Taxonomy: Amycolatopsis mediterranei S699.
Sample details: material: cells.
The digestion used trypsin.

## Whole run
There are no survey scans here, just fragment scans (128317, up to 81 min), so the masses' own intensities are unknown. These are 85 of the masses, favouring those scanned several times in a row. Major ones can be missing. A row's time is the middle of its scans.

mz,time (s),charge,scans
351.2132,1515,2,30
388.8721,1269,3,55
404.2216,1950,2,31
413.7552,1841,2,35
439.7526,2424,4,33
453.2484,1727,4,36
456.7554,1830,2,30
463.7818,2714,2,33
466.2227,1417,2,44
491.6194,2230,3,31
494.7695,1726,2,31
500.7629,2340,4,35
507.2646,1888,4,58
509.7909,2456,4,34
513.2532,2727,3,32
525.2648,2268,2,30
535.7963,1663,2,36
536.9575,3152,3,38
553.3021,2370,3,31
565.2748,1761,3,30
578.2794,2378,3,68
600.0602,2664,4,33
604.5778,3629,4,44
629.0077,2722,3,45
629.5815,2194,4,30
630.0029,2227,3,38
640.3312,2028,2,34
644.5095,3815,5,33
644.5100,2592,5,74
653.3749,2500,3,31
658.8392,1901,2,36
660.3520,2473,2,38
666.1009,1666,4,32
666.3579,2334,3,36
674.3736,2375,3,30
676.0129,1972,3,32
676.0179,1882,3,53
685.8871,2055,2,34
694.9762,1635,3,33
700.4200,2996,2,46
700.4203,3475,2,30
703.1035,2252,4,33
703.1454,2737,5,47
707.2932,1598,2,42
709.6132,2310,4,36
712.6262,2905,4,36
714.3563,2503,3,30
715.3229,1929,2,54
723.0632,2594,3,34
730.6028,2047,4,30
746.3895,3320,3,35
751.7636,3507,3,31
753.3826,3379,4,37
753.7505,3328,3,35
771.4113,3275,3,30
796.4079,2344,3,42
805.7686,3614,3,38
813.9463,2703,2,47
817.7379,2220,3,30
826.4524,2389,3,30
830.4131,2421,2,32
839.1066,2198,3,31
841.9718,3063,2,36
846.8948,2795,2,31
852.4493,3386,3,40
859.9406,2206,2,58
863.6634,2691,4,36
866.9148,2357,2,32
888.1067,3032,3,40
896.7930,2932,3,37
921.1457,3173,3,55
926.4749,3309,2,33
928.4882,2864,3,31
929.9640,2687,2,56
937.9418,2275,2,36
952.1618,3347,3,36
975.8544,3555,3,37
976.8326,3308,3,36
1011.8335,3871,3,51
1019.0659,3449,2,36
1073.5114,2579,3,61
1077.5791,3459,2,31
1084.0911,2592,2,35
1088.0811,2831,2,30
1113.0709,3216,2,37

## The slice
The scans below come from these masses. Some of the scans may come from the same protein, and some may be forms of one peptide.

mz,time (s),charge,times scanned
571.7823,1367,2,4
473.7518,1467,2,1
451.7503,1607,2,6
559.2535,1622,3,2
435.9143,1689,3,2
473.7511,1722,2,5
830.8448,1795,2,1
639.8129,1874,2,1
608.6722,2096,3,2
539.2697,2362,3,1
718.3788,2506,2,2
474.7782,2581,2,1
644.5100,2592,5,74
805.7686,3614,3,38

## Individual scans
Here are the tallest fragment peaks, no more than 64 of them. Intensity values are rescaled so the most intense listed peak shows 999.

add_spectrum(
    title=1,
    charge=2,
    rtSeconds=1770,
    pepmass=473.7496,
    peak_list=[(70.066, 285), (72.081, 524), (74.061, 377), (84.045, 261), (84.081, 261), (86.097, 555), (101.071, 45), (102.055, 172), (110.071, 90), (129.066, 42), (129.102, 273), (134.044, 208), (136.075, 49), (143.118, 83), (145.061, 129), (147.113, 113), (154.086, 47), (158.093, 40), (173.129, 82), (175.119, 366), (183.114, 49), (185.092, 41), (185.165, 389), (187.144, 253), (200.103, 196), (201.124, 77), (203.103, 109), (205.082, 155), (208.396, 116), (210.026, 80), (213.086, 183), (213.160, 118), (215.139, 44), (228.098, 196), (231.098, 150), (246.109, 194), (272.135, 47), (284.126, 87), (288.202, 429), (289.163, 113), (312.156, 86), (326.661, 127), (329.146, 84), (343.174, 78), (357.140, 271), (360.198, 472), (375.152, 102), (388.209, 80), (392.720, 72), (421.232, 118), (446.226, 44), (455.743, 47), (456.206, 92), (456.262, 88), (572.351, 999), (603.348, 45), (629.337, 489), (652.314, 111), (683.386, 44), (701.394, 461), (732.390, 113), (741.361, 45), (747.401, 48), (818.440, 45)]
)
Peak identities:
y1 +R: 175.12
y2 +N: 289.16
y3 +A: 360.20
y5 +VI: 572.35
y6 +E: 701.39
b2 +SG: 145.06
b3 +T: 246.11
b4 +E: 375.15
y1-NH3: 158.09
y2-NH3: 272.14
y3-NH3: 343.17
y4-NH3: 456.26
y6-H2O: 683.39
y7-H2O²⁺: 392.72
y8-H2O²⁺: 421.23
b3-H2O: 228.10
b4-H2O: 357.14
b5-H2O: 456.21
internal VI-CO: 185.17
internal TE-CO: 203.10
internal TE-H2O: 213.09
internal VI: 213.16
internal TE: 231.10
immonium V: 72.08
immonium T: 74.06
immonium E-H2O: 84.05
immonium L/I: 86.10
immonium E: 102.06
ID: SGTEVIANR (secure, 99%)

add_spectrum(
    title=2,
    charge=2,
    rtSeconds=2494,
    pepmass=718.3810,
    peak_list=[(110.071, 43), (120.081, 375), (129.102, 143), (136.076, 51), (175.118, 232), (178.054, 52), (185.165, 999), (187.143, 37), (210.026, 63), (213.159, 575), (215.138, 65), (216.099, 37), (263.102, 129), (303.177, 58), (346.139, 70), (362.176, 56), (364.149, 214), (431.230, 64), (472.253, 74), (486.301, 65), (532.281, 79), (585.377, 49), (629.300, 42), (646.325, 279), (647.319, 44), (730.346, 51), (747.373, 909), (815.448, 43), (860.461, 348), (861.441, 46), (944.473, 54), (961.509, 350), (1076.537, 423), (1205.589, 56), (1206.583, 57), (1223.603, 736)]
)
Peak identities:
y1 +R: 175.12
y2 +Q: 303.18
y3 +Q: 431.23
y4 +T: 532.28
y5 +N: 646.33
y6 +T: 747.37
y7 +L: 860.46
y8 +T: 961.51
y9 +D: 1076.54
y10 +F: 1223.60
b2 +LV: 213.16
y5-NH3: 629.30
y6-NH3: 730.35
y8-NH3: 944.47
y8-H2O²⁺: 472.25
y10-H2O: 1205.59
y10-NH3: 1206.58
a2: 185.17
internal TL-CO: 187.14
internal TL: 215.14
internal TN: 216.10
internal FD: 263.10
internal FDT-H2O: 346.14
internal FDT: 364.15
immonium F: 120.08
ID: LVFDTLTNTQQR (secure, 99%)

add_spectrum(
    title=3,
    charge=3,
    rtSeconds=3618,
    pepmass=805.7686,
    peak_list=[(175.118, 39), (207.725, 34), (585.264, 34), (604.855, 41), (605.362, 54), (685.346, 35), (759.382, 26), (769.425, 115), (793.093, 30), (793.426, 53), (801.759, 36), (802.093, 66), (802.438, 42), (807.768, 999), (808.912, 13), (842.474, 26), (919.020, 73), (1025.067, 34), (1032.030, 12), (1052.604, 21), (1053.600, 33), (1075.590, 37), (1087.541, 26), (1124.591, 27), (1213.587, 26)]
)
Peak identities: nothing assigned
ID: unassigned

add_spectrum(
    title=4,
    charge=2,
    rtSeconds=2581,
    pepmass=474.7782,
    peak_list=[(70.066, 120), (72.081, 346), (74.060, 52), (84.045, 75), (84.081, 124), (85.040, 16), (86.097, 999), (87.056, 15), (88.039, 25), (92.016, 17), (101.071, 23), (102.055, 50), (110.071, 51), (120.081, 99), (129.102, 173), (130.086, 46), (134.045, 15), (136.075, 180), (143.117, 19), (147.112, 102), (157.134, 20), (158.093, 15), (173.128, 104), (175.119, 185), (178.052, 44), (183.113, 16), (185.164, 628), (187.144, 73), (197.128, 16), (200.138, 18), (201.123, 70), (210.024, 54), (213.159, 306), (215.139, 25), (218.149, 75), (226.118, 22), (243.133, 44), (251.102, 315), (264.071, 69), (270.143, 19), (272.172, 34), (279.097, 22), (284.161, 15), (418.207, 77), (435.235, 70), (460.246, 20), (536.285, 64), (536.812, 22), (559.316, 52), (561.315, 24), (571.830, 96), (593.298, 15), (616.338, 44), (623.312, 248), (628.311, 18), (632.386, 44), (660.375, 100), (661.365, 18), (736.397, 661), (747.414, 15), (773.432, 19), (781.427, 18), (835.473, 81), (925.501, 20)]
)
Peak identities:
y1 +R: 175.12
y3 +PY: 435.24
y4 +T: 536.29
y5 +S: 623.31
y6 +L: 736.40
y7 +V: 835.47
b2 +IV: 213.16
y1-NH3: 158.09
y3-NH3: 418.21
a2: 185.16
internal LS-CO: 173.13
internal LS-H2O: 183.11
internal LS: 201.12
immonium P: 70.07
immonium V: 72.08
immonium T: 74.06
immonium L/I: 86.10
immonium Y: 136.08
ID: IVLSTPYR (secure, 99%)

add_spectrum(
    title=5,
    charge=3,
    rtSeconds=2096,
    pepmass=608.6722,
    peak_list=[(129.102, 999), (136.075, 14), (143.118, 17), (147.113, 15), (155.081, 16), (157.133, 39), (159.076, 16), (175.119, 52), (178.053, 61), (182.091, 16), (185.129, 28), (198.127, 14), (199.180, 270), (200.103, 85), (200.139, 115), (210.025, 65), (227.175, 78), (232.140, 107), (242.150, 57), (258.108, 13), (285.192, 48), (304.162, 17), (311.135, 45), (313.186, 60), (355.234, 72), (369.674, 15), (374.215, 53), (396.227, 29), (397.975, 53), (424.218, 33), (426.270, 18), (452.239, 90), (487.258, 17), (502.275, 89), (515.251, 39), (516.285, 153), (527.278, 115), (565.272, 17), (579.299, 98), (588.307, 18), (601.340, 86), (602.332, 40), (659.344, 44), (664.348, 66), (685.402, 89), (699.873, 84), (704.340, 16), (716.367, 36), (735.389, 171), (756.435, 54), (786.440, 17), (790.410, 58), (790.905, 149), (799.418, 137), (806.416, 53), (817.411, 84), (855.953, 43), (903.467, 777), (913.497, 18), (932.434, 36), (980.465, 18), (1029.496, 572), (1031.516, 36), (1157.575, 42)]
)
Peak identities:
y1 +R: 175.12
y3 +AQ: 374.22
y4 +Q: 502.28
y5 +V: 601.34
y6 +D: 716.37
y7 +T: 817.41
y8 +D: 932.43
y9 +P: 1029.50
y9²⁺: 515.25
y10²⁺ +K: 579.30
y12²⁺ +GL: 664.35
y13²⁺ +A: 699.87
y14²⁺ +A: 735.39
y15²⁺ +Q: 799.42
y16²⁺ +L: 855.95
b2 +LL: 227.18
b3 +Q: 355.23
b4 +A: 426.27
y15-H2O²⁺: 790.41
y15-NH3²⁺: 790.91
a2: 199.18
internal AAG: 200.10
internal AGL: 242.15
internal LQA: 313.19
ID: LLQAAGLKPDTDVQAQR (secure, 99%)

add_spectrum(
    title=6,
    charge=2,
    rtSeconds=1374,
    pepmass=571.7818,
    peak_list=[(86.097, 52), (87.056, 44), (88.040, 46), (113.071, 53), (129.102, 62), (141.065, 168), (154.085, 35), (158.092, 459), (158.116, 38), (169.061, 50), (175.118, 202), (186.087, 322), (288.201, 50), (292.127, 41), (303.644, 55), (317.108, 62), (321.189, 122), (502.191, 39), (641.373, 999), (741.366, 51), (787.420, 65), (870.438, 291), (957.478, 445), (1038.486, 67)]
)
Peak identities:
y1 +R: 175.12
y2 +I: 288.20
y5 +PQQ: 641.37
y5²⁺: 321.19
y8 +GGD: 870.44
y9 +S: 957.48
b2 +NA: 186.09
b6: 502.19
b2-NH3: 169.06
a1: 87.06
a2: 158.09
internal SGGD: 317.11
immonium L/I: 86.10
immonium D: 88.04
ID: NASGGDPQQIR (secure, 99%)

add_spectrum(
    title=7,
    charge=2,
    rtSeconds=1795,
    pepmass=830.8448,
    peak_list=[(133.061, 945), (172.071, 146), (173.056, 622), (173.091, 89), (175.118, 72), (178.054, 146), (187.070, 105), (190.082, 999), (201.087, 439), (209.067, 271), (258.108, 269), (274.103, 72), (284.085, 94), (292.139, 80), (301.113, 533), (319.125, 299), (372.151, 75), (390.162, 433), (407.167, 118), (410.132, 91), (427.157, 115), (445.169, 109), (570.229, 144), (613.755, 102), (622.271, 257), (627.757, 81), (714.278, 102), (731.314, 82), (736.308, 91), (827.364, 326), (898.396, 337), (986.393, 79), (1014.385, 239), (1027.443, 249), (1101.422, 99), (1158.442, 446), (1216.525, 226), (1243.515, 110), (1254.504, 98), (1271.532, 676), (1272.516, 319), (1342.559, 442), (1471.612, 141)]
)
Peak identities:
y1 +N: 133.06
y2 +G: 190.08
y3 +E: 319.13
y4 +A: 390.16
y12: 1216.53
b2 +GN: 172.07
b5 +SGE: 445.17
b8 +PGH: 736.31
b10 +DY: 1014.39
b11 +S: 1101.42
b12 +G: 1158.44
b13 +I: 1271.53
b14 +A: 1342.56
b15 +E: 1471.61
y2-NH3: 173.06
y3-H2O: 301.11
y4-H2O: 372.15
b5-H2O: 427.16
b13-NH3: 1254.50
b13-NH3²⁺: 627.76
a10: 986.39
internal AE-CO: 173.09
internal GE: 187.07
internal AE: 201.09
internal AEG: 258.11
internal SGE: 274.10
internal PGH: 292.14
internal PGHD: 407.17
internal PGHDY: 570.23
ID: GNSGEPGHDYSGIAEGN (secure, 99%)

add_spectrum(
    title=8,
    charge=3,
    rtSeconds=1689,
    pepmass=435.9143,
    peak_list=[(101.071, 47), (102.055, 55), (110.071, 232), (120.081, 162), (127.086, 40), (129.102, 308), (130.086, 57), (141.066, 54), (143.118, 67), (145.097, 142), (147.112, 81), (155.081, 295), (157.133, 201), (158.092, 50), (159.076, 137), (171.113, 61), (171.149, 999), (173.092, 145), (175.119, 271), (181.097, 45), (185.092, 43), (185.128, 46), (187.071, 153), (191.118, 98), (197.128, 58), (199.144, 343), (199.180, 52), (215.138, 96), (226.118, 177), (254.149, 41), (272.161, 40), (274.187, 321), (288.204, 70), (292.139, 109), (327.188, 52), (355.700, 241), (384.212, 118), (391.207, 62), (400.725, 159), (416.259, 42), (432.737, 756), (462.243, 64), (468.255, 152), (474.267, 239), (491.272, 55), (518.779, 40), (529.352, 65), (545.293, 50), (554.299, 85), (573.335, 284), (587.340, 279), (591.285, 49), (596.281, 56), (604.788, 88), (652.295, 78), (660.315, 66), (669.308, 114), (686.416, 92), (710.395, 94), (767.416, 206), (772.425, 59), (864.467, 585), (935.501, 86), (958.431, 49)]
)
Peak identities:
y1 +R: 175.12
y2 +V: 274.19
y4 +AE: 474.27
y5 +V: 573.34
y6 +H: 710.40
y6²⁺: 355.70
y7 +G: 767.42
y7²⁺: 384.21
y8 +P: 864.47
y8²⁺: 432.74
y9 +A: 935.50
y9²⁺: 468.26
y10²⁺ +T: 518.78
y11²⁺ +A: 554.30
b2 +VV: 199.14
y1-NH3: 158.09
y11-H2O²⁺: 545.29
a2: 171.15
internal PG-CO: 127.09
internal VA-CO: 143.12
internal AT-CO: 145.10
internal PG: 155.08
internal VA: 171.11
internal AT: 173.09
internal APG: 226.12
internal VAT-H2O: 254.15
internal VAT: 272.16
internal PGH: 292.14
internal PGHV: 391.21
internal PGHVA: 462.24
internal PGHVAE: 591.29
immonium E: 102.06
immonium H: 110.07
ID: VVATAPGHVAEVR (secure, 99%)

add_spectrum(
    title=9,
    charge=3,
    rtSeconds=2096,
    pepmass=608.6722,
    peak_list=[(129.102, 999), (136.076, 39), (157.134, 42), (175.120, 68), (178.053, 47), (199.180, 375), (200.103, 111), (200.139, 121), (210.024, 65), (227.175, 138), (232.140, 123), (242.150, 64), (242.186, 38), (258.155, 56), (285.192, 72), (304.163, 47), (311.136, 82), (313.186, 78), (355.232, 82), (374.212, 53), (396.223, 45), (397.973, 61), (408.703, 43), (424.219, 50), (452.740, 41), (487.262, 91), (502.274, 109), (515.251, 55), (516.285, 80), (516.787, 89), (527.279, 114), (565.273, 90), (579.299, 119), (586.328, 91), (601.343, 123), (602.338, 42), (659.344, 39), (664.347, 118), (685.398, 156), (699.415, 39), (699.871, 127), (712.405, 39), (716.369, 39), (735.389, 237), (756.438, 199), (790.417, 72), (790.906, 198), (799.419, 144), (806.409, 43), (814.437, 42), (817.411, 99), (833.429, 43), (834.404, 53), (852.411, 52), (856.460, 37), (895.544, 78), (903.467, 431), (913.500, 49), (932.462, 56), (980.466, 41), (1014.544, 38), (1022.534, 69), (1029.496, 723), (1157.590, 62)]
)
Same precursor as scan 5 and at about the same time. Recurring here: that scan's y7, y9, y9²⁺, y10²⁺, y12²⁺, y13²⁺, y14²⁺ and y15²⁺.
Peak identities:
y1 +R: 175.12
y3 +AQ: 374.21
y4 +Q: 502.27
y5 +V: 601.34
y6 +D: 716.37
y7 +T: 817.41
y9 +PD: 1029.50
y9²⁺: 515.25
y10 +K: 1157.59
y10²⁺: 579.30
y12²⁺ +GL: 664.35
y13²⁺ +A: 699.87
y14²⁺ +A: 735.39
y15²⁺ +Q: 799.42
b2 +LL: 227.18
b3 +Q: 355.23
y15-H2O²⁺: 790.42
y15-NH3²⁺: 790.91
a2: 199.18
internal QA: 200.10
internal LQ: 242.15
internal LK: 242.19
internal LQA: 313.19
ID: LLQAAGLKPDTDVQAQR (secure, 99%)

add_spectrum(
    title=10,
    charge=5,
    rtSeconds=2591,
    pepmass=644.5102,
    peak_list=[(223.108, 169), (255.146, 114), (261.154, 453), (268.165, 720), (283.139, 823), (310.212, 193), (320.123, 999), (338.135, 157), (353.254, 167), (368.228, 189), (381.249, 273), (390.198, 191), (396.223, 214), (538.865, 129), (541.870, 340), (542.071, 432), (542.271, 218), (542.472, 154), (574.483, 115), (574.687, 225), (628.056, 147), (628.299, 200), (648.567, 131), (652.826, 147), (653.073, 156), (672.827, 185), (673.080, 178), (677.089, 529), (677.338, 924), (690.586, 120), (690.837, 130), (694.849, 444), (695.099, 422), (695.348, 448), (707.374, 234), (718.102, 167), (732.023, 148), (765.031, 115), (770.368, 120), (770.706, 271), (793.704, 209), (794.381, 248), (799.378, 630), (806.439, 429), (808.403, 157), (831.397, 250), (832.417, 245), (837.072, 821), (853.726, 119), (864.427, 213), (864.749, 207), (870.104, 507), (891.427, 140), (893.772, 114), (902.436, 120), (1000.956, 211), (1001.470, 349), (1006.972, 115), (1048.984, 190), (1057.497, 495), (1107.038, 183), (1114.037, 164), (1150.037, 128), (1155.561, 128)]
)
Peak identities: nothing assigned
ID: no peptide assigned

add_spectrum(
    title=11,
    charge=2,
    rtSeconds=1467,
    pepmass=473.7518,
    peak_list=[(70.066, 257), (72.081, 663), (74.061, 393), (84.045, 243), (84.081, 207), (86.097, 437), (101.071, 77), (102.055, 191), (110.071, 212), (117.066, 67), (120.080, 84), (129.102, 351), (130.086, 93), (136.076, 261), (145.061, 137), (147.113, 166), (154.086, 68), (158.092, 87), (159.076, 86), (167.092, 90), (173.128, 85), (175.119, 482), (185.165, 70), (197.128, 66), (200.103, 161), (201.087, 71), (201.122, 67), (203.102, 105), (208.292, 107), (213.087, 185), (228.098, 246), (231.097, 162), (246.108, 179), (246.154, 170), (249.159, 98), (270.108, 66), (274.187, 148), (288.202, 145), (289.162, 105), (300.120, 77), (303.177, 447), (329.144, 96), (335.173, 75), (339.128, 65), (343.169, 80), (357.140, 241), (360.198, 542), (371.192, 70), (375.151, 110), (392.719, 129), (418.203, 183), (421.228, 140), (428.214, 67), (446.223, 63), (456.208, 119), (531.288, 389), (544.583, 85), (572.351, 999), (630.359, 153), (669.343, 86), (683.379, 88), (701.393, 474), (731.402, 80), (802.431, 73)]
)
The same precursor as scan 1, but 5 min earlier. Recurring here: that scan's b2, b3, b4, y1, y2, y3, y5 and y6.
Peak identities:
y1 +R: 175.12
y2 +N: 289.16
y3 +A: 360.20
y5 +VI: 572.35
y6 +E: 701.39
b2 +SG: 145.06
b3 +T: 246.11
b4 +E: 375.15
y1-NH3: 158.09
y3-NH3: 343.17
y6-H2O: 683.38
y7-H2O²⁺: 392.72
y8-H2O²⁺: 421.23
b3-H2O: 228.10
b4-H2O: 357.14
b5-H2O: 456.21
a2: 117.07
internal GT: 159.08
internal TE-CO: 203.10
internal TE-H2O: 213.09
internal TE: 231.10
immonium V: 72.08
immonium T: 74.06
immonium E-H2O: 84.05
immonium L/I: 86.10
immonium E: 102.06
ID: SGTEVIANR (secure, 99%)

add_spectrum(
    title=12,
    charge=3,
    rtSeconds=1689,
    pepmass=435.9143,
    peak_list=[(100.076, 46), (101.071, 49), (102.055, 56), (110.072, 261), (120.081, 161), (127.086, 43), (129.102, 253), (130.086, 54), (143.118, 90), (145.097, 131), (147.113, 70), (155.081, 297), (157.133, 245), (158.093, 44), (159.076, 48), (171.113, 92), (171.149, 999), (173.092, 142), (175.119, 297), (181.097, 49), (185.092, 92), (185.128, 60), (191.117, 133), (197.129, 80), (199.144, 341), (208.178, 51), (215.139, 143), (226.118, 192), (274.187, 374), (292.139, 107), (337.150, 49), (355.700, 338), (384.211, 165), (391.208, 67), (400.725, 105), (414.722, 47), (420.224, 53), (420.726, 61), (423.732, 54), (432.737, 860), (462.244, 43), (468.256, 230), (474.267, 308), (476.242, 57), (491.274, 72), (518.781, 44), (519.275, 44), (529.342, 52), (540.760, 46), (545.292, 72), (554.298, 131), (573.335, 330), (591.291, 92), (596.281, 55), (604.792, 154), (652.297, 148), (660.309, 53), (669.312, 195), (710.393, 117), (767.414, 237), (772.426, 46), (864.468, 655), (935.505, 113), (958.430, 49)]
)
The same precursor as scan 8 and at about the same time. Shared peaks include scan 8's y7, y7²⁺, y8, y8²⁺, y9, y9²⁺, y10²⁺ and y11²⁺.
Peak identities:
y1 +R: 175.12
y2 +V: 274.19
y4 +AE: 474.27
y5 +V: 573.34
y6 +H: 710.39
y6²⁺: 355.70
y7 +G: 767.41
y7²⁺: 384.21
y8 +P: 864.47
y8²⁺: 432.74
y9 +A: 935.51
y9²⁺: 468.26
y10²⁺ +T: 518.78
y11²⁺ +A: 554.30
b2 +VV: 199.14
y1-NH3: 158.09
y8-H2O²⁺: 423.73
y11-H2O²⁺: 545.29
a2: 171.15
internal PG-CO: 127.09
internal VA-CO: 143.12
internal AT-CO: 145.10
internal PG: 155.08
internal VA: 171.11
internal AT: 173.09
internal APG: 226.12
internal PGH: 292.14
internal PGHV: 391.21
internal PGHVA: 462.24
internal PGHVAE: 591.29
immonium E: 102.06
immonium H: 110.07
ID: VVATAPGHVAEVR (secure, 99%)

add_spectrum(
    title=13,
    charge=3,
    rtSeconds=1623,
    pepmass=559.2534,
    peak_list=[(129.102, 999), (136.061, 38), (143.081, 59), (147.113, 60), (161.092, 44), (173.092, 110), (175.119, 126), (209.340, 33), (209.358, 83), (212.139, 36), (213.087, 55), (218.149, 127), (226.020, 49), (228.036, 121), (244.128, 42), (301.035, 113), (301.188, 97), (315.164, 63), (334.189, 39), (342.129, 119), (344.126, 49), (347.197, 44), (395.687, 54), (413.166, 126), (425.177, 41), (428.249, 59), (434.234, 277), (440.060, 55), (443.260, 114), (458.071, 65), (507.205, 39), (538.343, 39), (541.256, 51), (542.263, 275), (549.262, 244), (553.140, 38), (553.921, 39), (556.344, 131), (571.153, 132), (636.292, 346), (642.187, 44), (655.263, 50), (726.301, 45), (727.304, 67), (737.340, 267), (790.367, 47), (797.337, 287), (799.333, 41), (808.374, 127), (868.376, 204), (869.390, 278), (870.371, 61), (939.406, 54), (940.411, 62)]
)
Peak identities: nothing assigned
ID: none found

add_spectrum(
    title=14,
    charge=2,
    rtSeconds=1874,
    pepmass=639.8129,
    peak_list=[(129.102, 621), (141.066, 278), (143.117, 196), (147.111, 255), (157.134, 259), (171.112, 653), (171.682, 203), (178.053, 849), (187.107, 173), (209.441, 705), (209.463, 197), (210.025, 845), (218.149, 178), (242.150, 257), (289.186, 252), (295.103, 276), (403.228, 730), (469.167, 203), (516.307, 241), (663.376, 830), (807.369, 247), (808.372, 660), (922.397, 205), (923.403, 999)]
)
Peak identities: nothing assigned
ID: no confident match

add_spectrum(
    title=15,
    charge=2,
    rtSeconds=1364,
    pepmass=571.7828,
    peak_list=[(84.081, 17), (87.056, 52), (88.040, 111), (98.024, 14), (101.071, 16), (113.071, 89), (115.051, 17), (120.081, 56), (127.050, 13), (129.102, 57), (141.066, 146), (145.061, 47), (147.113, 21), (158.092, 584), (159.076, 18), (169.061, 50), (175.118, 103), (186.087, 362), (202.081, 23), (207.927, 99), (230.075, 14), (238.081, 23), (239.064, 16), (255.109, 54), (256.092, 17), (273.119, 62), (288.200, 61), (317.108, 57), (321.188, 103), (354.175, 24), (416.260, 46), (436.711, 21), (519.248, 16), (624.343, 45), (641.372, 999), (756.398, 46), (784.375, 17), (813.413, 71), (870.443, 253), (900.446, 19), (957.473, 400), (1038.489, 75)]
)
Same precursor as scan 6 and at about the same time. The peaks in common include that scan's b2, y1, y2, y5, y5²⁺, y8 and y9.
Peak identities:
y1 +R: 175.12
y2 +I: 288.20
y3 +Q: 416.26
y5 +PQ: 641.37
y5²⁺: 321.19
y6 +D: 756.40
y7 +G: 813.41
y8 +G: 870.44
y9 +S: 957.47
b2 +NA: 186.09
b3 +S: 273.12
y5-NH3: 624.34
b2-NH3: 169.06
b3-H2O: 255.11
b3-NH3: 256.09
a1: 87.06
a2: 158.09
internal GG: 115.05
internal SG-H2O: 127.05
internal AS-H2O: 141.07
internal SG: 145.06
internal AS: 159.08
internal SGG: 202.08
internal GGD: 230.08
internal SGGD: 317.11
internal PQQ: 354.18
immonium D: 88.04
immonium Q: 101.07
ID: NASGGDPQQIR (secure, 99%)

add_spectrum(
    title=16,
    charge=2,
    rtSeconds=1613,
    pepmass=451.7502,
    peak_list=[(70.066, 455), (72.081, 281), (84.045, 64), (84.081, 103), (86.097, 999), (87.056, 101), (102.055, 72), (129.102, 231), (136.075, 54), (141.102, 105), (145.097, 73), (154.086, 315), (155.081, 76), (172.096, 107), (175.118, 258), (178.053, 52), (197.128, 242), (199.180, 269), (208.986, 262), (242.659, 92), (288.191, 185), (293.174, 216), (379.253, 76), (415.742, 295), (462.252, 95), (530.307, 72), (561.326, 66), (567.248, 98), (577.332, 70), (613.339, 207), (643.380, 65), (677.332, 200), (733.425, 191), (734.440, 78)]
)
Peak identities: nothing assigned
ID: no peptide assigned

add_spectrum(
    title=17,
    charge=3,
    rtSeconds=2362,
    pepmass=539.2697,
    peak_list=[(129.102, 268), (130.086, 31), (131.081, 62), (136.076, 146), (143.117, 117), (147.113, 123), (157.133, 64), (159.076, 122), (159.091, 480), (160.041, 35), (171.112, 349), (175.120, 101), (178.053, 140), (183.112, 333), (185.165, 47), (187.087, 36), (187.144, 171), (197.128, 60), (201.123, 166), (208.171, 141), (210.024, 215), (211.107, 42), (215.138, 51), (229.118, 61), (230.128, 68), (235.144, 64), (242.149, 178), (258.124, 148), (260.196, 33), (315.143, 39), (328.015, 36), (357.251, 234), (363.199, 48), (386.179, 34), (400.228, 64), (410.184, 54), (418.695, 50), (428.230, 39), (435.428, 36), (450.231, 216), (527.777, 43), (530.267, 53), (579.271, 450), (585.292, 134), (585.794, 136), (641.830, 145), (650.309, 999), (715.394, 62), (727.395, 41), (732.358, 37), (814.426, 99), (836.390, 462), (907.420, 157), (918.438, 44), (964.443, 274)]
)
Peak identities: nothing assigned
ID: no reliable match

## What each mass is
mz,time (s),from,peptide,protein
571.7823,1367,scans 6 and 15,NASGGDPQQIR,"Alpha-1,2-mannosidase (A0A9R0NT48)"
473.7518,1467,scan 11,SGTEVIANR,TRAP transport system solute receptor (A0A9R0U7H1)
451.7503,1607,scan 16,no label,-
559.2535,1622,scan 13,no label,-
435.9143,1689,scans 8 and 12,VVATAPGHVAEVR,MarR family transcriptional regulator (A0A9R0U6U3)
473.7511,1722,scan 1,SGTEVIANR,TRAP transport system solute receptor (A0A9R0U7H1)
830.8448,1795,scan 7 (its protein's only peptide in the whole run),GNSGEPGHDYSGIAEGN,DoxX family protein (A0A9R0NSF5) (rests on one peptide)
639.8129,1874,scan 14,no label,-
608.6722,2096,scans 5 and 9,LLQAAGLKPDTDVQAQR,TRAP transport system solute receptor (A0A9R0U7H1)
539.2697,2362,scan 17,no label,-
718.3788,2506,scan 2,LVFDTLTNTQQR,MarR family transcriptional regulator (A0A9R0U6U3)
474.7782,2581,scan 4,IVLSTPYR,"Alpha-1,2-mannosidase (A0A9R0NT48)"
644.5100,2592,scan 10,no label,-
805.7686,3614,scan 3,no label,-

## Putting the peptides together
- Scans 1, 5, 9 and 11: 2 peptides of TRAP transport system solute receptor (RAM_11070, A0A9R0U7H1). These scans cover residues 158-183 of its 324 residues.
- Scans 2, 8 and 12: 2 peptides of MarR family transcriptional regulator (RAM_07395, A0A9R0U6U3). These scans cover residues 114-126 and 128-139 of its 178 residues.
- Scans 4, 6 and 15: 2 peptides of Alpha-1,2-mannosidase (RAM_08105, A0A9R0NT48). These scans cover residues 977-995 of its 1035 residues.